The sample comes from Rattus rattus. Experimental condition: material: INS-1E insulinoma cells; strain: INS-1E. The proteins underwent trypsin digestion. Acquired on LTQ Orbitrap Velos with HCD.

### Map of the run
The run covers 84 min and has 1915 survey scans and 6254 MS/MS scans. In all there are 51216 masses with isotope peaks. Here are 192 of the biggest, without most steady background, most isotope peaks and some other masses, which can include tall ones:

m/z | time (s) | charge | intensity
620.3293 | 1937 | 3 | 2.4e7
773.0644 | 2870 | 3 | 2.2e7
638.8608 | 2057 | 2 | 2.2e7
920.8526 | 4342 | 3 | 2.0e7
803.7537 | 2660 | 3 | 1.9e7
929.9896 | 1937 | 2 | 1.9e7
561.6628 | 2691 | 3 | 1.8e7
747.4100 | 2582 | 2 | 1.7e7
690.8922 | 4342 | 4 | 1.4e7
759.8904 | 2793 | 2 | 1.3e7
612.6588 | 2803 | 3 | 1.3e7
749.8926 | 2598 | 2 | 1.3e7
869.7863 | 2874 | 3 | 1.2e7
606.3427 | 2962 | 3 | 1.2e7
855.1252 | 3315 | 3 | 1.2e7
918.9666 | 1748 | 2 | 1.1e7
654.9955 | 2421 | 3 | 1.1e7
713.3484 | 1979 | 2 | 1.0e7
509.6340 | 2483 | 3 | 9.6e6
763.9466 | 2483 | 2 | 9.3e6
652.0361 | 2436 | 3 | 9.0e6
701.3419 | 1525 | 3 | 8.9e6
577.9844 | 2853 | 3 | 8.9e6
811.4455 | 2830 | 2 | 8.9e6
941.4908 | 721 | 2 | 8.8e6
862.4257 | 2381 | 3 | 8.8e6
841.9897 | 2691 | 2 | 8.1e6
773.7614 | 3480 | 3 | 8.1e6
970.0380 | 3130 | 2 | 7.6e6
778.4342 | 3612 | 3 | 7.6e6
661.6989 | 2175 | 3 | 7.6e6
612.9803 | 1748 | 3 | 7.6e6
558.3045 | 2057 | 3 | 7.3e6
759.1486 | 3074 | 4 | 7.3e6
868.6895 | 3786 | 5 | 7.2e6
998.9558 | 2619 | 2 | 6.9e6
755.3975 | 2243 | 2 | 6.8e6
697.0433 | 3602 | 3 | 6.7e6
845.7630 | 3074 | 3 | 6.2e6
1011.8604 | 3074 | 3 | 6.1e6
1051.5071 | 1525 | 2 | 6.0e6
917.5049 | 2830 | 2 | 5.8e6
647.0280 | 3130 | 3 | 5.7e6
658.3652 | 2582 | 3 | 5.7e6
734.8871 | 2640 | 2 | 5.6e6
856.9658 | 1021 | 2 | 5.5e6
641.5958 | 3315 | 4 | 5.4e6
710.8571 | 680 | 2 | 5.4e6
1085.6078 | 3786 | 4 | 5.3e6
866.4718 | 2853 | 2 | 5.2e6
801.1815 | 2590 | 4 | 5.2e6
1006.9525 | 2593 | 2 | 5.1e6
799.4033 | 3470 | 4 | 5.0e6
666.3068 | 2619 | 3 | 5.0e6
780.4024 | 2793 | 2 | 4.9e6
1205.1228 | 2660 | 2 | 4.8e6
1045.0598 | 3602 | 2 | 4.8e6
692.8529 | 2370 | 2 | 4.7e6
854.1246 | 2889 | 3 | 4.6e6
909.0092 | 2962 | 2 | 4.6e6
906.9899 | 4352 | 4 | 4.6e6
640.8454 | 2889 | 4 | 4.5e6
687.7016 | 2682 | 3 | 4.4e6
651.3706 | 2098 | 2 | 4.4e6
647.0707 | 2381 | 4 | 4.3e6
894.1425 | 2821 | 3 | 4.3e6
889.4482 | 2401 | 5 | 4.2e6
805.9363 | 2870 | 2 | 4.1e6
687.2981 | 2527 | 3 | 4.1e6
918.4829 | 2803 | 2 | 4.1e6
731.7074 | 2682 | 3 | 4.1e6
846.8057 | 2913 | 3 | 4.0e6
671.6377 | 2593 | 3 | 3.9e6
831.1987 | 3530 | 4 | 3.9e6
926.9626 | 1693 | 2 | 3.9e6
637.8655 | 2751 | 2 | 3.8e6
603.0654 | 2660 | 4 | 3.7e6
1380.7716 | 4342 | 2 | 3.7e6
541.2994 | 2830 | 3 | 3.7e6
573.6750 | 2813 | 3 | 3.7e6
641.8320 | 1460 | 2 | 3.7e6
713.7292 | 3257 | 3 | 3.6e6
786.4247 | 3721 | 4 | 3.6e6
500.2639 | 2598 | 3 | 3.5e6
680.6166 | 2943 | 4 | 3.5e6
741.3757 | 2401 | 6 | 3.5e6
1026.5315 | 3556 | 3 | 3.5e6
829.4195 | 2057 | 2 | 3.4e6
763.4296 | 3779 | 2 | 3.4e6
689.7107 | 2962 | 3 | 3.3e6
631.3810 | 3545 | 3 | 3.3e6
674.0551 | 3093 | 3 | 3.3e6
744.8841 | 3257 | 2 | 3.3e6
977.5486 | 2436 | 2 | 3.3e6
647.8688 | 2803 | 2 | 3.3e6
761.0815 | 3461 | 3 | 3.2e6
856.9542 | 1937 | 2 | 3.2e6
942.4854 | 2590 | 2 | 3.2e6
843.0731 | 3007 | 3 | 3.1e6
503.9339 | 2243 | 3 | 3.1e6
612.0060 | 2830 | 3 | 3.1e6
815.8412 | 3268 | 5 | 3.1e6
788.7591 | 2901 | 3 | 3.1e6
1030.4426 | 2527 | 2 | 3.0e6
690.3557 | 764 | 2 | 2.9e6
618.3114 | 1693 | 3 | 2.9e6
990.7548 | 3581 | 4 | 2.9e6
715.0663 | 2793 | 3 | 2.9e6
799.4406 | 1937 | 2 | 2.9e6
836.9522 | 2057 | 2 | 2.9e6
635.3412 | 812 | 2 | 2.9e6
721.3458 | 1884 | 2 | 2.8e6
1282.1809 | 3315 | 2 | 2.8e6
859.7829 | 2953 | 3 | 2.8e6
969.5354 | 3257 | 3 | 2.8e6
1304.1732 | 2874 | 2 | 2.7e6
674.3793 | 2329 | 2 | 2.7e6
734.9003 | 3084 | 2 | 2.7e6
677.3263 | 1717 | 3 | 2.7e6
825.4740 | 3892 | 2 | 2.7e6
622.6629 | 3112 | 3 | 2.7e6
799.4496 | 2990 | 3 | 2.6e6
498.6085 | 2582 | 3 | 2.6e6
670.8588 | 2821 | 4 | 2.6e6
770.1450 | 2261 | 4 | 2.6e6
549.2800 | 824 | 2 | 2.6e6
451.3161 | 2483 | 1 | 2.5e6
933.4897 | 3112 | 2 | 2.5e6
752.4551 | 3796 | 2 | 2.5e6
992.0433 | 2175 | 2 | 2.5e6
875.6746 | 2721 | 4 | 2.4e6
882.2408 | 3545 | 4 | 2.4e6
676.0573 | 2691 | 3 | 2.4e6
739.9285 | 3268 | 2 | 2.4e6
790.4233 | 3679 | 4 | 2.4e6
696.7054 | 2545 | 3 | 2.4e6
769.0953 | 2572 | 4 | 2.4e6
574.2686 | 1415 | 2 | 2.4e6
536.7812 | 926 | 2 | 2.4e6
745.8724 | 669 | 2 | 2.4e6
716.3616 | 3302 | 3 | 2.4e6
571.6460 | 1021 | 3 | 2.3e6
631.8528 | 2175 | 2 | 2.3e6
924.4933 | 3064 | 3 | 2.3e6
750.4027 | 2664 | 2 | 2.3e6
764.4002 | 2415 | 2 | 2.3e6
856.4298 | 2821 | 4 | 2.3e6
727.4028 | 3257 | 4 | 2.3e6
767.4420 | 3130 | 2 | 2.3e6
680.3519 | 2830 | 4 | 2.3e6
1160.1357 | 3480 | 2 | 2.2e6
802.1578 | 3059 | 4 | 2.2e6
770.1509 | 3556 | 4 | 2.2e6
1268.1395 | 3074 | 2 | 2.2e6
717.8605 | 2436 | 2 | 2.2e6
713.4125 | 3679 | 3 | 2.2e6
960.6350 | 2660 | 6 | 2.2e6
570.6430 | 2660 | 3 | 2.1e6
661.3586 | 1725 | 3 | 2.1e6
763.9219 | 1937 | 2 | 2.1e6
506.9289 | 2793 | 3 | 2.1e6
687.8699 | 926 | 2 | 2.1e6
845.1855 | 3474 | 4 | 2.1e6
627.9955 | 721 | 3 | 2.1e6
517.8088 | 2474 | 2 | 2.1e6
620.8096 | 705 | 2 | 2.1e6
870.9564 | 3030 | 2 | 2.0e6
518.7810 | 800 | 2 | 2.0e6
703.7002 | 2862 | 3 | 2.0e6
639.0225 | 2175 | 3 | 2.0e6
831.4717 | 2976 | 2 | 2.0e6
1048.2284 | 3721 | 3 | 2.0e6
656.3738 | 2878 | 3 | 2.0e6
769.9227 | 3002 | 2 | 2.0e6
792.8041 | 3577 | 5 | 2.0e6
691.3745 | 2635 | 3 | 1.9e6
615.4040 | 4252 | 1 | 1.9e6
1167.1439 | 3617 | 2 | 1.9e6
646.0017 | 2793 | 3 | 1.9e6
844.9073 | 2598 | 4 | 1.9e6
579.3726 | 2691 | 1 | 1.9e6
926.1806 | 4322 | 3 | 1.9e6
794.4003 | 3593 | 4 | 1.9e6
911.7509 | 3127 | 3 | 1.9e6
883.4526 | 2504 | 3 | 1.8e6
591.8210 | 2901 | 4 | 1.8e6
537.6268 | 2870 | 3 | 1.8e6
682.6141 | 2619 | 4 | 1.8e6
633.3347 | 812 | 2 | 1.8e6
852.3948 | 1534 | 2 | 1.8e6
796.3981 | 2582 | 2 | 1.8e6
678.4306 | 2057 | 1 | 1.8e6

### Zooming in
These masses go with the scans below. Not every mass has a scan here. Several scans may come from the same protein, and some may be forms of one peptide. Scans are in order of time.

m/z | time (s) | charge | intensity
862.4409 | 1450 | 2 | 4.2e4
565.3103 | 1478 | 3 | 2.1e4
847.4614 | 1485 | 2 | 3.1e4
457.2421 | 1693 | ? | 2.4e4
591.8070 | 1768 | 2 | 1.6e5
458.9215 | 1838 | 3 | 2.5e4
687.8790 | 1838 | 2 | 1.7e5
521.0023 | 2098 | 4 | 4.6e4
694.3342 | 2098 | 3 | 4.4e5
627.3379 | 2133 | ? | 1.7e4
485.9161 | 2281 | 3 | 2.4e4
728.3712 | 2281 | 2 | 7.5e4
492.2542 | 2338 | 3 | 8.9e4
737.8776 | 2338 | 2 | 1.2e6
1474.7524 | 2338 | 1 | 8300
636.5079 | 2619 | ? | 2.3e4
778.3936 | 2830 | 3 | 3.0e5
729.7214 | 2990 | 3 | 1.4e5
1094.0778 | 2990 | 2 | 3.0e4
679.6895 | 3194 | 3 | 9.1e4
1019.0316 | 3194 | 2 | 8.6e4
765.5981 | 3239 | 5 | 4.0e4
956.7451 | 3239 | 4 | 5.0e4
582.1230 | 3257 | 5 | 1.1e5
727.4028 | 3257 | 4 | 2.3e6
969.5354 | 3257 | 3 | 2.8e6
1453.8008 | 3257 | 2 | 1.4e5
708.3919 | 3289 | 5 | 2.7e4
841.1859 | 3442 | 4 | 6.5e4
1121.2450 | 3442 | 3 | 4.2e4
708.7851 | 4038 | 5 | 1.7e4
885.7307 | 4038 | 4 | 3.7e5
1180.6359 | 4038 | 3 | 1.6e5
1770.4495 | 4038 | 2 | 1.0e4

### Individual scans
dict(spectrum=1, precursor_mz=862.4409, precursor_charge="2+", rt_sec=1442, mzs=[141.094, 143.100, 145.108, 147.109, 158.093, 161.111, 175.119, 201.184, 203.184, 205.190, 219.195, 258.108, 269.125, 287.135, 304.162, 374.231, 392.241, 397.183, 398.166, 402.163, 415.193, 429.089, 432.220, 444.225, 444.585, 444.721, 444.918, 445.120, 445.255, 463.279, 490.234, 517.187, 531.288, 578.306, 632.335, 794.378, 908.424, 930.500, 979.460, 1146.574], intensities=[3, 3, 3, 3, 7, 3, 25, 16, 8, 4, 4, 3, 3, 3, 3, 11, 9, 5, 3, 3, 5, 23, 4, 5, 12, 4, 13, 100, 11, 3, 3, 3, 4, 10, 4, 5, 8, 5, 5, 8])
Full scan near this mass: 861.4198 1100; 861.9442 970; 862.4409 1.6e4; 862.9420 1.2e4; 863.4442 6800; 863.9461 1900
Best candidate: [+304.2054]-SADSENALTVQER
How sure: confident
Fragment annotation:
| m/z | ion |
|---|---|
| 158.09 | y1-NH3 |
| 175.12 | y1 |
| 287.14 | y2-NH3 |
| 304.16 | y2 |
| 392.24 | b1 |
| 402.16 | int. SENA |
| 415.19 | y3-NH3 |
| 432.22 | y3 |
| 463.28 | b2 |
| 531.29 | y4 |
| 578.31 | b3 |
| 632.34 | y5 |
| 794.38 | b5 |
| 908.42 | b6 |
| 930.50 | y8 |
| 979.46 | b7 |
| 1146.57 | y10 |

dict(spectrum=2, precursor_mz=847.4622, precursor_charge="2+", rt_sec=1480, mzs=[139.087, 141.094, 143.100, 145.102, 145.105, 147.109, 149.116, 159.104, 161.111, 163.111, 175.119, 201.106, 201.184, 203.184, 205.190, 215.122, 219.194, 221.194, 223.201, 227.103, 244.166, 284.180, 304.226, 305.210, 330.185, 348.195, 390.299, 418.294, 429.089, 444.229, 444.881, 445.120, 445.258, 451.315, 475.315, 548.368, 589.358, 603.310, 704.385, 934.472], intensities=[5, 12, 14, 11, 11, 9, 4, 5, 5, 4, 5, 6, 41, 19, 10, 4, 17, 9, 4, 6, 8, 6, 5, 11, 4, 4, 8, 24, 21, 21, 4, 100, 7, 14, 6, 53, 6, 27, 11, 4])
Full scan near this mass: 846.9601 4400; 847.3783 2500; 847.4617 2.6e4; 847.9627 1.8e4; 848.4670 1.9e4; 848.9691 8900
Best candidate: [+304.2054]-IGNDTEPDPK[+304.2054]
How sure: confident
Fragment annotation:
| m/z | ion |
|---|---|
| 305.21 | tag ion |
| 390.30 | a1 |
| 418.29 | b1 |
| 451.32 | y1 |
| 475.32 | b2 |
| 548.37 | y2 |
| 589.36 | b3 |
| 704.39 | b4 |
| 934.47 | b6 |

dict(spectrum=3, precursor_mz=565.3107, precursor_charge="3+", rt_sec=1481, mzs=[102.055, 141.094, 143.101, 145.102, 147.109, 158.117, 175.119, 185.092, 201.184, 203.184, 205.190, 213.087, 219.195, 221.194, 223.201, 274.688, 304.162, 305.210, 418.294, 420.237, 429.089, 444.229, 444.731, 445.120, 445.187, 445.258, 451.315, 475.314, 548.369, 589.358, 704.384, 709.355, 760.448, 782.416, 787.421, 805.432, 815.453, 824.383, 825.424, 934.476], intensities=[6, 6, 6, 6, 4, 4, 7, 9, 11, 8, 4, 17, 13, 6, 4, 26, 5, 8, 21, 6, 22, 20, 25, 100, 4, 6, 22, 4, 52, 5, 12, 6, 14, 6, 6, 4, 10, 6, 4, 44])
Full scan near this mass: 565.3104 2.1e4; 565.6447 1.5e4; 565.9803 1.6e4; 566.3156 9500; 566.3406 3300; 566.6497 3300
The same neutral mass as scan 2, at another charge and at about the same time. Recurring here: that scan's b1, b2, b3, b4, b6, y1 and y2.
Best candidate: [+304.2054]-IGNDTEPDPK[+304.2054]
How sure: confident
Fragment annotation:
| m/z | ion |
|---|---|
| 102.06 | immonium E |
| 274.69 | y2 2+ |
| 305.21 | tag ion |
| 418.29 | b1 |
| 451.32 | y1 |
| 475.31 | b2 |
| 548.37 | y2 |
| 589.36 | b3 |
| 704.38 | b4 |
| 760.45 | y4 |
| 787.42 | b5-H2O |
| 805.43 | b5 |
| 934.48 | b6 |

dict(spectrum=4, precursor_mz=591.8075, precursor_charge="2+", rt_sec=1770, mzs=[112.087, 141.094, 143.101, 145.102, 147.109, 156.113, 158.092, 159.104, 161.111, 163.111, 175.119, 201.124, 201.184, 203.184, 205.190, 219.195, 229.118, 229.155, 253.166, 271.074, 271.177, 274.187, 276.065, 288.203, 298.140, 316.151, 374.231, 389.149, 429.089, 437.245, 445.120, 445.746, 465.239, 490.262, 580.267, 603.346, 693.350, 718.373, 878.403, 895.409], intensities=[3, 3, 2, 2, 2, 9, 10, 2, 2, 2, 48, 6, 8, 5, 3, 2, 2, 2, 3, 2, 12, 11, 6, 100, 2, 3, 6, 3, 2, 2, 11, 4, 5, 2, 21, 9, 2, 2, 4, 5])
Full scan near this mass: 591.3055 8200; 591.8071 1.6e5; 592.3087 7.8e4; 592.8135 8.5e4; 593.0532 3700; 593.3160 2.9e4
Best candidate: [+304.2054]-C[+57.0215]DLSDIR
How sure: confident
Fragment annotation:
| m/z | ion |
|---|---|
| 112.09 | immonium R-NH3 |
| 158.09 | y1-NH3 |
| 175.12 | y1 |
| 201.12 | int. LS |
| 229.12 | int. DL |
| 271.18 | y2-NH3 |
| 288.20 | y2 |
| 298.14 | int. DLS-H2O |
| 316.15 | int. DLS |
| 437.25 | a1 |
| 465.24 | b1 |
| 490.26 | y4 |
| 580.27 | b2 |
| 603.35 | y5 |
| 693.35 | b3 |
| 718.37 | y6 |
| 895.41 | b5 |

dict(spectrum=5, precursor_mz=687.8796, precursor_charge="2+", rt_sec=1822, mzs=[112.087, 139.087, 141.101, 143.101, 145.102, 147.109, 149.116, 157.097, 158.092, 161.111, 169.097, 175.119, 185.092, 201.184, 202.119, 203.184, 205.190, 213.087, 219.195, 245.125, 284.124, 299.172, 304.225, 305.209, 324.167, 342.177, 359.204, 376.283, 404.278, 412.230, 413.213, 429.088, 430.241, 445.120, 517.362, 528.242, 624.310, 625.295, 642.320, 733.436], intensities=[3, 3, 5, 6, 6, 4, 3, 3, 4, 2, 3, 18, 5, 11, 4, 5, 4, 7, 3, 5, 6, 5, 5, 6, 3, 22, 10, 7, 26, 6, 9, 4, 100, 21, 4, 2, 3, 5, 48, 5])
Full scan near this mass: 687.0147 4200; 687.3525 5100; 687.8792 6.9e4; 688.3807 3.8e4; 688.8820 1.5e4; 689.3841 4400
Best candidate: [+304.2054]-VLTDPDAPSR
How sure: confident
Fragment annotation:
| m/z | ion |
|---|---|
| 112.09 | immonium R-NH3 |
| 141.10 | int. AP-CO |
| 157.10 | int. PS-CO |
| 158.09 | y1-NH3 |
| 169.10 | int. AP |
| 175.12 | y1 |
| 185.09 | int. PS |
| 213.09 | int. DP |
| 245.13 | y2-NH3 |
| 284.12 | int. PDA |
| 305.21 | tag ion |
| 342.18 | y3-NH3 |
| 359.20 | y3 |
| 376.28 | a1 |
| 404.28 | b1 |
| 412.23 | y4-H2O |
| 413.21 | y4-NH3 |
| 430.24 | y4 |
| 517.36 | b2 |
| 528.24 | y5-NH3 |
| 624.31 | y6-H2O |
| 625.30 | y6-NH3 |
| 642.32 | y6 |
| 733.44 | b4 |

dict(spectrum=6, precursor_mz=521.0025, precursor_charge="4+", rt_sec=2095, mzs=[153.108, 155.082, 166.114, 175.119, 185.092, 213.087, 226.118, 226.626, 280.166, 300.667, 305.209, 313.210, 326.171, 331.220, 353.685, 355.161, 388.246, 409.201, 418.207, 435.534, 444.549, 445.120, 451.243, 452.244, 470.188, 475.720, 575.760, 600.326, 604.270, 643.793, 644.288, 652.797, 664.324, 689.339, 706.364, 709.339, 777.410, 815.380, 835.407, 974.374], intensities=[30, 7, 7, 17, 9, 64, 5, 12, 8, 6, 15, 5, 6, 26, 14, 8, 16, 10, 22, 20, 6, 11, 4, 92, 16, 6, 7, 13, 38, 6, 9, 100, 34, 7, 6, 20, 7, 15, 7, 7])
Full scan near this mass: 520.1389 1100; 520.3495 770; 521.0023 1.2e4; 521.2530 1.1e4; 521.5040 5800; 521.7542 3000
Best candidate: [+304.2054]-M[+15.9949]PDLPGAEDEPYDRR
How sure: confident
Fragment annotation:
| m/z | ion |
|---|---|
| 155.08 | int. PG |
| 166.11 | y2 2+ |
| 175.12 | y1 |
| 185.09 | int. PD-CO |
| 213.09 | int. PD |
| 226.12 | int. PGA |
| 305.21 | tag ion |
| 313.21 | y2-H2O |
| 326.17 | int. PDL |
| 331.22 | y2 |
| 353.69 | y5 2+ |
| 355.16 | int. PGAE |
| 409.20 | y6-H2O 2+ |
| 418.21 | y6 2+ |
| 435.53 | y11 3+ |
| 452.24 | b1 |
| 470.19 | int. PGAED |
| 475.72 | y7 2+ |
| 575.76 | y9 2+ |
| 600.33 | b3-CH4SO |
| 604.27 | y10 2+ |
| 643.79 | y11-H2O 2+ |
| 644.29 | y11-NH3 2+ |
| 652.80 | y11 2+ |
| 664.32 | b3 |
| 689.34 | y5-NH3 |
| 706.36 | y5 |
| 709.34 | y12 2+ |
| 777.41 | b4 |
| 815.38 | y14 2+ |
| 835.41 | y6 |

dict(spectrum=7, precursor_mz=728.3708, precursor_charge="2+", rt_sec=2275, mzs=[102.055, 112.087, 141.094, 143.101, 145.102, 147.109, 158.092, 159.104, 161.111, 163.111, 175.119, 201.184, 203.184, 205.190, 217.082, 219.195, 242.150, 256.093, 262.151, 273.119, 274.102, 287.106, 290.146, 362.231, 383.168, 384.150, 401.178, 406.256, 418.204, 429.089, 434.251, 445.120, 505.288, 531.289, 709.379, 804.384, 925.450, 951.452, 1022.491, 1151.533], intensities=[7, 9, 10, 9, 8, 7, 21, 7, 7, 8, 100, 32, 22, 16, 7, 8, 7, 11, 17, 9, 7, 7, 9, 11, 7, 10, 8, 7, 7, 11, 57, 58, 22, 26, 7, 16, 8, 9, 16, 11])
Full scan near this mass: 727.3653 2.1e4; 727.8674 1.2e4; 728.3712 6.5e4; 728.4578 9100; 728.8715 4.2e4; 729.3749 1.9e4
Best candidate: [+304.2054]-EAFGSELQDR
How sure: confident
Fragment annotation:
| m/z | ion |
|---|---|
| 102.06 | immonium E |
| 112.09 | immonium R-NH3 |
| 158.09 | y1-NH3 |
| 175.12 | y1 |
| 217.08 | int. SE |
| 242.15 | int. LQ |
| 256.09 | int. GSE-H2O |
| 273.12 | y2-NH3 |
| 274.10 | int. GSE |
| 290.15 | y2 |
| 401.18 | y3-NH3 |
| 406.26 | a1 |
| 418.20 | y3 |
| 434.25 | b1 |
| 505.29 | b2 |
| 531.29 | y4 |
| 709.38 | b4 |
| 804.38 | y7 |
| 925.45 | b6 |
| 951.45 | y8 |
| 1022.49 | y9 |

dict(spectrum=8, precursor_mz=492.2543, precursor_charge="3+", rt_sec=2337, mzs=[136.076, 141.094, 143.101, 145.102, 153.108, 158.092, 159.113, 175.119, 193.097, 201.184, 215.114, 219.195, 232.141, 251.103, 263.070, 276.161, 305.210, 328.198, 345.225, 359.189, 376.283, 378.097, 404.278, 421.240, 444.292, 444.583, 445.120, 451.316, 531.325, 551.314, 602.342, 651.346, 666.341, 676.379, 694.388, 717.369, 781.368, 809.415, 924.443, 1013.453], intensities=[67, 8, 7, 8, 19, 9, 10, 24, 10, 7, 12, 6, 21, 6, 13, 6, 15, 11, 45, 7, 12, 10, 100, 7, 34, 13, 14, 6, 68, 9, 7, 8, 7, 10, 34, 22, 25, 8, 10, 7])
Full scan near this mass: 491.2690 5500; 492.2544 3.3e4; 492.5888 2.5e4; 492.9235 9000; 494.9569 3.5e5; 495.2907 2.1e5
Best candidate: [+304.2054]-VM[+15.9949]DDYSVIGR
How sure: confident
Fragment annotation:
| m/z | ion |
|---|---|
| 136.08 | immonium Y |
| 158.09 | y1-NH3 |
| 175.12 | y1 |
| 215.11 | y2-NH3 |
| 232.14 | y2 |
| 251.10 | int. YS |
| 263.07 | int. M[+15.9949]D |
| 305.21 | tag ion |
| 328.20 | y3-NH3 |
| 345.23 | y3 |
| 376.28 | a1 |
| 378.10 | int. M[+15.9949]DD |
| 404.28 | b1 |
| 444.29 | y4 |
| 531.33 | y5 |
| 551.31 | b2 |
| 602.34 | b3-CH4SO |
| 666.34 | b3 |
| 676.38 | y6-H2O |
| 694.39 | y6 |
| 717.37 | b4-CH4SO |
| 781.37 | b4 |
| 809.42 | y7 |
| 924.44 | y8 |
| 1013.45 | b6-H2O |

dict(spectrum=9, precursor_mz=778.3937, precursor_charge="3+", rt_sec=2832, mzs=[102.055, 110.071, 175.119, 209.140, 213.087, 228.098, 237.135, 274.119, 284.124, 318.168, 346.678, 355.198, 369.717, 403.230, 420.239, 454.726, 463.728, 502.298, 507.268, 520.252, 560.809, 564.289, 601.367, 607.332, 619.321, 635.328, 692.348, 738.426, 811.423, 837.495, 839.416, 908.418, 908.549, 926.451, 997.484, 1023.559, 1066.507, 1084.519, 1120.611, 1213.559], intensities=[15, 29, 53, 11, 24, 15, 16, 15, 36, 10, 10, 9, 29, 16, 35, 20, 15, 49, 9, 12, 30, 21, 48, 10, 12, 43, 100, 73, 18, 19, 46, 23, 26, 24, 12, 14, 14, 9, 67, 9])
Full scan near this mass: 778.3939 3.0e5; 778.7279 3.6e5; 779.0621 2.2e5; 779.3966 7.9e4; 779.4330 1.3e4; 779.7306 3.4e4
Best candidate: [+304.2054]-DSGAGFSASEPDAVHVVLDR
How sure: confident
Fragment annotation:
| m/z | ion |
|---|---|
| 102.06 | immonium E |
| 110.07 | immonium H |
| 175.12 | y1 |
| 209.14 | int. VH-CO |
| 213.09 | int. PD |
| 237.14 | int. VH |
| 284.12 | int. PDA |
| 369.72 | y6 2+ |
| 403.23 | y3 |
| 420.24 | b1 |
| 502.30 | y4 |
| 507.27 | b2 |
| 520.25 | int. PDAVH |
| 560.81 | y10 2+ |
| 564.29 | b3 |
| 601.37 | y5 |
| 607.33 | a4 |
| 619.32 | int. PDAVHV |
| 635.33 | b4 |
| 692.35 | b5 |
| 738.43 | y6 |
| 811.42 | a6 |
| 837.50 | y7 |
| 839.42 | b6 |
| 926.45 | b7 |
| 997.48 | b8 |
| 1023.56 | y9 |
| 1066.51 | b9-H2O |
| 1084.52 | b9 |
| 1120.61 | y10 |
| 1213.56 | b10 |

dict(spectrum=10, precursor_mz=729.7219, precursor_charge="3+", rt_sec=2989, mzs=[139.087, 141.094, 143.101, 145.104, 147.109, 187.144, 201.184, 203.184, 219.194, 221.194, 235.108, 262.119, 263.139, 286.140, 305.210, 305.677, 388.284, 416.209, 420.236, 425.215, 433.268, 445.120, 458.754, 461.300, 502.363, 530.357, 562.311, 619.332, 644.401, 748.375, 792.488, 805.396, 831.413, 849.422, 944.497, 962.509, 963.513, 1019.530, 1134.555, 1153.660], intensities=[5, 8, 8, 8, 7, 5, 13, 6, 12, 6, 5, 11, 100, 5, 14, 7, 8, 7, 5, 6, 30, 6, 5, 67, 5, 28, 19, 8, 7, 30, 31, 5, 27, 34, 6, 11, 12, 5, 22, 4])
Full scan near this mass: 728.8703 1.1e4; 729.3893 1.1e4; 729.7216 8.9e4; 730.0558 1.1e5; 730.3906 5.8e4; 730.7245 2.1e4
Best candidate: [+304.2054]-QEGETIGDFNPK[+304.2054]PF
How sure: confident
Fragment annotation:
| m/z | ion |
|---|---|
| 262.12 | int. FN |
| 263.14 | y2 |
| 286.14 | int. IGD |
| 305.21 | tag ion |
| 433.27 | b1 |
| 502.36 | int. PK[+304.2054]-CO |
| 530.36 | int. PK[+304.2054] |
| 562.31 | b2 |
| 619.33 | b3 |
| 644.40 | int. NPK[+304.2054] |
| 748.38 | b4 |
| 792.49 | y4 |
| 831.41 | b5-H2O |
| 849.42 | b5 |
| 944.50 | b6-H2O |
| 962.51 | b6 |
| 963.51 | b6 isotope |
| 1019.53 | b7 |
| 1134.56 | b8 |

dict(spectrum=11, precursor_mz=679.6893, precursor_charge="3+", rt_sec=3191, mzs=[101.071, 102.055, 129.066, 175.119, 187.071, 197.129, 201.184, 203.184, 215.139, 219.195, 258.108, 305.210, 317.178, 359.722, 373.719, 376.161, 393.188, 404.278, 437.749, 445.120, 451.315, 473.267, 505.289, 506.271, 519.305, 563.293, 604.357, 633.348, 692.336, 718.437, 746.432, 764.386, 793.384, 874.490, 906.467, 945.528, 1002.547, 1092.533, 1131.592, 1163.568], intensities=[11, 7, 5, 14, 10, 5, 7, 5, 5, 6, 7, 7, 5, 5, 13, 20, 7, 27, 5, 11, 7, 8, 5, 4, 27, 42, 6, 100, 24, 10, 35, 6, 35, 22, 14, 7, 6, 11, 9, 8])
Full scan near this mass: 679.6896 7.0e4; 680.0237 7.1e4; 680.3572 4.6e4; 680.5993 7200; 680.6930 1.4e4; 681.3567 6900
Best candidate: [+304.2054]-VDNIQAGELTEGIW[+31.9898]R
How sure: probable
Fragment annotation:
| m/z | ion |
|---|---|
| 101.07 | immonium Q |
| 102.06 | immonium E |
| 129.07 | int. AG |
| 175.12 | y1 |
| 187.07 | int. GE |
| 197.13 | int. LT-H2O |
| 215.14 | int. LT |
| 258.11 | int. AGE |
| 305.21 | tag ion |
| 376.16 | y2-NH3 |
| 393.19 | y2 |
| 404.28 | b1 |
| 506.27 | y3 |
| 519.31 | b2 |
| 563.29 | y4 |
| 633.35 | b3 |
| 692.34 | y5 |
| 718.44 | a4 |
| 746.43 | b4 |
| 793.38 | y6 |
| 874.49 | b5 |
| 906.47 | y7 |
| 945.53 | b6 |
| 1002.55 | b7 |
| 1092.53 | y9 |
| 1131.59 | b8 |
| 1163.57 | y10 |

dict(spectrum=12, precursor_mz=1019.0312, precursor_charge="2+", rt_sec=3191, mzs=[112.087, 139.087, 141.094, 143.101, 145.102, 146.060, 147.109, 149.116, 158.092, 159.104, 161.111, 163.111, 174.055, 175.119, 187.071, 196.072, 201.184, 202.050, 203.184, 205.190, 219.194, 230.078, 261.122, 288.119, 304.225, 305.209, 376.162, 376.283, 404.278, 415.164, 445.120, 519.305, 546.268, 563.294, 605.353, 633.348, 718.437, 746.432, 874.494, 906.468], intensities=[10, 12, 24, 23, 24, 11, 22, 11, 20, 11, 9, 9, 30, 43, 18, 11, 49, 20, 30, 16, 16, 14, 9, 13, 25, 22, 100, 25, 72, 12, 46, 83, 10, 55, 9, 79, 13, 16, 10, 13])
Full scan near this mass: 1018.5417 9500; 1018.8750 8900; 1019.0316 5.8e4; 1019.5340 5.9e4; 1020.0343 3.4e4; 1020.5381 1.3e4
Same neutral mass as scan 11, at another charge and at about the same time. Shared peaks include that scan's b1, b2, b3, b4, b5, y1, y4 and y7.
Best candidate: [+304.2054]-VDNIQAGELTEGIW[+31.9898]R
How sure: probable
Fragment annotation:
| m/z | ion |
|---|---|
| 112.09 | immonium R-NH3 |
| 158.09 | y1-NH3 |
| 175.12 | y1 |
| 187.07 | int. GE |
| 230.08 | int. DN |
| 288.12 | int. TEG |
| 305.21 | tag ion |
| 376.16 | y2-NH3 |
| 376.28 | a1 |
| 404.28 | b1 |
| 519.31 | b2 |
| 546.27 | y4-NH3 |
| 563.29 | y4 |
| 605.35 | a3 |
| 633.35 | b3 |
| 718.44 | a4 |
| 746.43 | b4 |
| 874.49 | b5 |
| 906.47 | y7 |

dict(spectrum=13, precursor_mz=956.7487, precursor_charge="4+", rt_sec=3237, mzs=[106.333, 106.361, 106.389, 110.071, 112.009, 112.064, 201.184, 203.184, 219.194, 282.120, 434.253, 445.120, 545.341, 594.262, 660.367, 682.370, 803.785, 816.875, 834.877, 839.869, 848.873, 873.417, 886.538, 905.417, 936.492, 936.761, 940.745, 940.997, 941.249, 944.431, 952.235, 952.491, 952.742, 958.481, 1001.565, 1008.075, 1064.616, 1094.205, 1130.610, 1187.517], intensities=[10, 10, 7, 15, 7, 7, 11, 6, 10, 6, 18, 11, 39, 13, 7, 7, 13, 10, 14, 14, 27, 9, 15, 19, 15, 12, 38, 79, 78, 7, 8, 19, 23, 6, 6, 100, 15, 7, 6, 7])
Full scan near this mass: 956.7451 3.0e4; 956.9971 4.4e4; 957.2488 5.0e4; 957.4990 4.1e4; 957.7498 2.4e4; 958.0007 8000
Best candidate: [+304.2054]-ETFM[+15.9949]DNEIDGSHLPNLQK[+304.2054]EDLIDLGVTR
How sure: probable
Fragment annotation:
| m/z | ion |
|---|---|
| 110.07 | immonium H |
| 282.12 | int. GSH |
| 434.25 | b1 |
| 545.34 | y5 |
| 660.37 | y6 |
| 682.37 | b3 |
| 803.79 | y19 3+ |
| 839.87 | b12-H2O 2+ |
| 848.87 | b12 2+ |
| 886.54 | y8 |
| 905.42 | b13 2+ |
| 940.75 | p-CH4SO 4+ |
| 941.00 | p-CH4SO 4+ isotope |
| 941.25 | p-CH4SO 4+ 2nd isotope |
| 944.43 | b5 |
| 952.24 | p-H2O 4+ |
| 952.49 | p-NH3 4+ |
| 952.74 | p-NH3 4+ isotope |
| 1001.57 | y9 |
| 1008.08 | y15 2+ |
| 1064.62 | y16 2+ |
| 1130.61 | y10 |
| 1187.52 | b7 |

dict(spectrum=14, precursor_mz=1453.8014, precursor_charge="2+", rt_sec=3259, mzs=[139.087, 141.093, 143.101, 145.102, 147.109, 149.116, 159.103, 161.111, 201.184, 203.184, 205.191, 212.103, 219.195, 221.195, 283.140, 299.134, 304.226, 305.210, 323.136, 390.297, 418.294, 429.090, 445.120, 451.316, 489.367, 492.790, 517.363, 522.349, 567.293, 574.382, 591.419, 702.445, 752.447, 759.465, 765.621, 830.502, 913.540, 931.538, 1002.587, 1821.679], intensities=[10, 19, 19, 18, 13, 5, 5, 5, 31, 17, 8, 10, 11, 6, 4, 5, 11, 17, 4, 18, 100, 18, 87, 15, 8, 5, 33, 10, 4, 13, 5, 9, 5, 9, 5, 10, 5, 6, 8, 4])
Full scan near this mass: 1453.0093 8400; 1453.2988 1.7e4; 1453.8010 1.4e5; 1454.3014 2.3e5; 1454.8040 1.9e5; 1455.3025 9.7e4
Best candidate: [+304.2054]-LVGQGATAVLLDVPNSEGETEAK[+304.2054]
How sure: confident
Fragment annotation:
| m/z | ion |
|---|---|
| 212.10 | int. PN |
| 299.13 | int. PNS |
| 305.21 | tag ion |
| 390.30 | a1 |
| 418.29 | b1 |
| 451.32 | y1 |
| 489.37 | a2 |
| 517.36 | b2 |
| 522.35 | y2 |
| 574.38 | b3 |
| 702.45 | b4 |
| 752.45 | y4 |
| 759.47 | b5 |
| 830.50 | b6 |
| 913.54 | b7-H2O |
| 931.54 | b7 |
| 1002.59 | b8 |

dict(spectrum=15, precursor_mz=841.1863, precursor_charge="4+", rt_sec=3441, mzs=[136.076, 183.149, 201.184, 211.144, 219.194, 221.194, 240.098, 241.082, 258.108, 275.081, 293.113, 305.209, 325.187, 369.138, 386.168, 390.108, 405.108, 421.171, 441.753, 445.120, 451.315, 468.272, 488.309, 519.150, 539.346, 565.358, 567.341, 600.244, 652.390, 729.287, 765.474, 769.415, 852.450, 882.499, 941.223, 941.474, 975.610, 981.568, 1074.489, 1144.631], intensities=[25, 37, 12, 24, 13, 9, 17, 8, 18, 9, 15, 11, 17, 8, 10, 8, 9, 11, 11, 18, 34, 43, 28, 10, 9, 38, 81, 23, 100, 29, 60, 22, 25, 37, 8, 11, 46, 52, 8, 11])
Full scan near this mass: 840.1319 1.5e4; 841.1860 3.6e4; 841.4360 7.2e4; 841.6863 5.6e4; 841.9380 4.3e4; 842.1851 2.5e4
Best candidate: [+304.2054]-YVW[+15.9949]LVYEQEQPLNC[+57.0215]DEPILSNK[+304.2054]
How sure: probable
Fragment annotation:
| m/z | ion |
|---|---|
| 136.08 | immonium Y |
| 183.15 | int. PL-CO |
| 211.14 | int. PL |
| 240.10 | int. EQ-H2O |
| 258.11 | int. EQ |
| 275.08 | int. NC[+57.0215] |
| 293.11 | int. YE |
| 305.21 | tag ion |
| 325.19 | int. PLN |
| 386.17 | int. QEQ |
| 390.11 | int. NC[+57.0215]D |
| 405.11 | int. C[+57.0215]DE |
| 421.17 | int. YEQ |
| 451.32 | y1 |
| 468.27 | b1 |
| 488.31 | y6 2+ |
| 519.15 | int. NC[+57.0215]DE |
| 539.35 | a2 |
| 565.36 | y2 |
| 567.34 | b2 |
| 600.24 | int. PLNC[+57.0215]D |
| 652.39 | y3 |
| 729.29 | int. PLNC[+57.0215]DE |
| 765.47 | y4 |
| 769.42 | b3 |
| 852.45 | y12 2+ |
| 882.50 | b4 |
| 975.61 | y6 |
| 981.57 | b5 |
| 1144.63 | b6 |

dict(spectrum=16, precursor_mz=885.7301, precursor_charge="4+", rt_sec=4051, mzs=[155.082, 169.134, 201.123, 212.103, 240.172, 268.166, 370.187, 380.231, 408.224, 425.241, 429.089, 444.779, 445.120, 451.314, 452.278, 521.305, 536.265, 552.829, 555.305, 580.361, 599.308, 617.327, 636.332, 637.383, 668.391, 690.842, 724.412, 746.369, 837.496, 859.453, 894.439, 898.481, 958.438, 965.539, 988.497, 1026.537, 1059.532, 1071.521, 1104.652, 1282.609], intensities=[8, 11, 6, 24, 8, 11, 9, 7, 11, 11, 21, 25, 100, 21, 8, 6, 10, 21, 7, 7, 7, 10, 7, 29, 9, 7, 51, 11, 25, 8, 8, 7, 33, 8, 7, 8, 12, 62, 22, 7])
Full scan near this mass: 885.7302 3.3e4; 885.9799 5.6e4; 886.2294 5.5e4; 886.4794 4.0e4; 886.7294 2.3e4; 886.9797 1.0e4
Best candidate: [+304.2054]-FM[+15.9949]C[+57.0215]AQLPNPVLDSISIIDTPGILSGEK[+304.2054]
How sure: probable
Fragment annotation:
| m/z | ion |
|---|---|
| 155.08 | int. PG |
| 201.12 | int. SI |
| 212.10 | int. PN |
| 268.17 | int. PGI |
| 408.22 | int. PNPV |
| 425.24 | int. PVLD |
| 451.31 | y1 |
| 452.28 | b1 |
| 521.31 | int. PNPVL |
| 552.83 | y8 2+ |
| 580.36 | y2 |
| 599.31 | b2 |
| 636.33 | int. PNPVLD |
| 637.38 | y3 |
| 724.41 | y4 |
| 837.50 | y5 |
| 894.44 | b5-CH4SO |
| 958.44 | b5 |
| 1071.52 | b6 |
| 1104.65 | y8 |
| 1282.61 | b8 |

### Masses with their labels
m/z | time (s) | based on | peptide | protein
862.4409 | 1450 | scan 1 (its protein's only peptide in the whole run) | [+304.2054]-SADSENALTVQER | Map3k3 (rests on one peptide)
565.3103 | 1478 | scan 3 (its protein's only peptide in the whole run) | [+304.2054]-IGNDTEPDPK[+304.2054] | Ddx18 (rests on one peptide)
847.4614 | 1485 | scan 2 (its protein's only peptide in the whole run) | [+304.2054]-IGNDTEPDPK[+304.2054] | Ddx18 (rests on one peptide)
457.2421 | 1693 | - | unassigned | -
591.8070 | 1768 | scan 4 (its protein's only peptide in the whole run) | [+304.2054]-C[+57.0215]DLSDIR | Rab31 (rests on one peptide)
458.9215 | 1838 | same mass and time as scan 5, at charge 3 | [+304.2054]-VLTDPDAPSR | Pebp1
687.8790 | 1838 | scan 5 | [+304.2054]-VLTDPDAPSR | Pebp1
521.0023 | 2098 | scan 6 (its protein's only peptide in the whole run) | [+304.2054]-M[+15.9949]PDLPGAEDEPYDRR | Kyat1 (rests on one peptide)
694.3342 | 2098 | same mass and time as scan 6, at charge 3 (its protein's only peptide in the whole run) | [+304.2054]-M[+15.9949]PDLPGAEDEPYDRR | Kyat1 (rests on one peptide)
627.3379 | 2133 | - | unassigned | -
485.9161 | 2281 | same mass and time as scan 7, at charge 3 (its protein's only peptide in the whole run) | [+304.2054]-EAFGSELQDR | Ears2 (rests on one peptide)
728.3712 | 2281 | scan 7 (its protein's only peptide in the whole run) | [+304.2054]-EAFGSELQDR | Ears2 (rests on one peptide)
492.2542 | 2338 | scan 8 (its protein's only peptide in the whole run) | [+304.2054]-VM[+15.9949]DDYSVIGR | Eefsec (rests on one peptide)
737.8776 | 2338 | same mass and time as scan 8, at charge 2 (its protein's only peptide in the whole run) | [+304.2054]-VM[+15.9949]DDYSVIGR | Eefsec (rests on one peptide)
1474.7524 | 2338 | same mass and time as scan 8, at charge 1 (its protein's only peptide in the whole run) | [+304.2054]-VM[+15.9949]DDYSVIGR | Eefsec (rests on one peptide)
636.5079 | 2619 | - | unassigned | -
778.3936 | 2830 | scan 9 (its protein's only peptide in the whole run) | [+304.2054]-DSGAGFSASEPDAVHVVLDR | Gatd1 (rests on one peptide)
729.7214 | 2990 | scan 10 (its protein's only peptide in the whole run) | [+304.2054]-QEGETIGDFNPK[+304.2054]PF | Sergef (rests on one peptide)
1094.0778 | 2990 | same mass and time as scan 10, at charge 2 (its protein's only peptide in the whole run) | [+304.2054]-QEGETIGDFNPK[+304.2054]PF | Sergef (rests on one peptide)
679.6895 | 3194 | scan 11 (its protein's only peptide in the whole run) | [+304.2054]-VDNIQAGELTEGIW[+31.9898]R | Ssrp1 (rests on one peptide)
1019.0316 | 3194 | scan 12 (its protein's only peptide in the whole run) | [+304.2054]-VDNIQAGELTEGIW[+31.9898]R | Ssrp1 (rests on one peptide)
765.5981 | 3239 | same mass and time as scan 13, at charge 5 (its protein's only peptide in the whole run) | [+304.2054]-ETFM[+15.9949]DNEIDGSHLPNLQK[+304.2054]EDLIDLGVTR | Shank2 (rests on one peptide)
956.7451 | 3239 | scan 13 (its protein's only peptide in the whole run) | [+304.2054]-ETFM[+15.9949]DNEIDGSHLPNLQK[+304.2054]EDLIDLGVTR | Shank2 (rests on one peptide)
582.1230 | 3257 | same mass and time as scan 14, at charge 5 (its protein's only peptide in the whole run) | [+304.2054]-LVGQGATAVLLDVPNSEGETEAK[+304.2054] | Hsd17b10 (rests on one peptide)
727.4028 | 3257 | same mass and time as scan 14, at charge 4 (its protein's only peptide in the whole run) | [+304.2054]-LVGQGATAVLLDVPNSEGETEAK[+304.2054] | Hsd17b10 (rests on one peptide)
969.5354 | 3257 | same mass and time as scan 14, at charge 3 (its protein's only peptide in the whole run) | [+304.2054]-LVGQGATAVLLDVPNSEGETEAK[+304.2054] | Hsd17b10 (rests on one peptide)
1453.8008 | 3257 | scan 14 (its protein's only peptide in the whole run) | [+304.2054]-LVGQGATAVLLDVPNSEGETEAK[+304.2054] | Hsd17b10 (rests on one peptide)
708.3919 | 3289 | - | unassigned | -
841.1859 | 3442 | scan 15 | [+304.2054]-YVW[+15.9949]LVYEQEQPLNC[+57.0215]DEPILSNK[+304.2054] | Pebp1
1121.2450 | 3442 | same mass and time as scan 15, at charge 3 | [+304.2054]-YVW[+15.9949]LVYEQEQPLNC[+57.0215]DEPILSNK[+304.2054] | Pebp1
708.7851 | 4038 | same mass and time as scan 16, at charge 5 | [+304.2054]-FM[+15.9949]C[+57.0215]AQLPNPVLDSISIIDTPGILSGEK[+304.2054] | Ehd1
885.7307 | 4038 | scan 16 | [+304.2054]-FM[+15.9949]C[+57.0215]AQLPNPVLDSISIIDTPGILSGEK[+304.2054] | Ehd1
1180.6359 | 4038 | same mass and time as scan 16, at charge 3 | [+304.2054]-FM[+15.9949]C[+57.0215]AQLPNPVLDSISIIDTPGILSGEK[+304.2054] | Ehd1
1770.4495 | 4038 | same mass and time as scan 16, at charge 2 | [+304.2054]-FM[+15.9949]C[+57.0215]AQLPNPVLDSISIIDTPGILSGEK[+304.2054] | Ehd1

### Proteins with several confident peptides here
- Scans 5 and 15: 2 peptides of Phosphatidylethanolamine-binding protein 1 (Pebp1, P31044, Rattus norvegicus). These scans cover residues 67-76 and 120-141 of its 187 residues.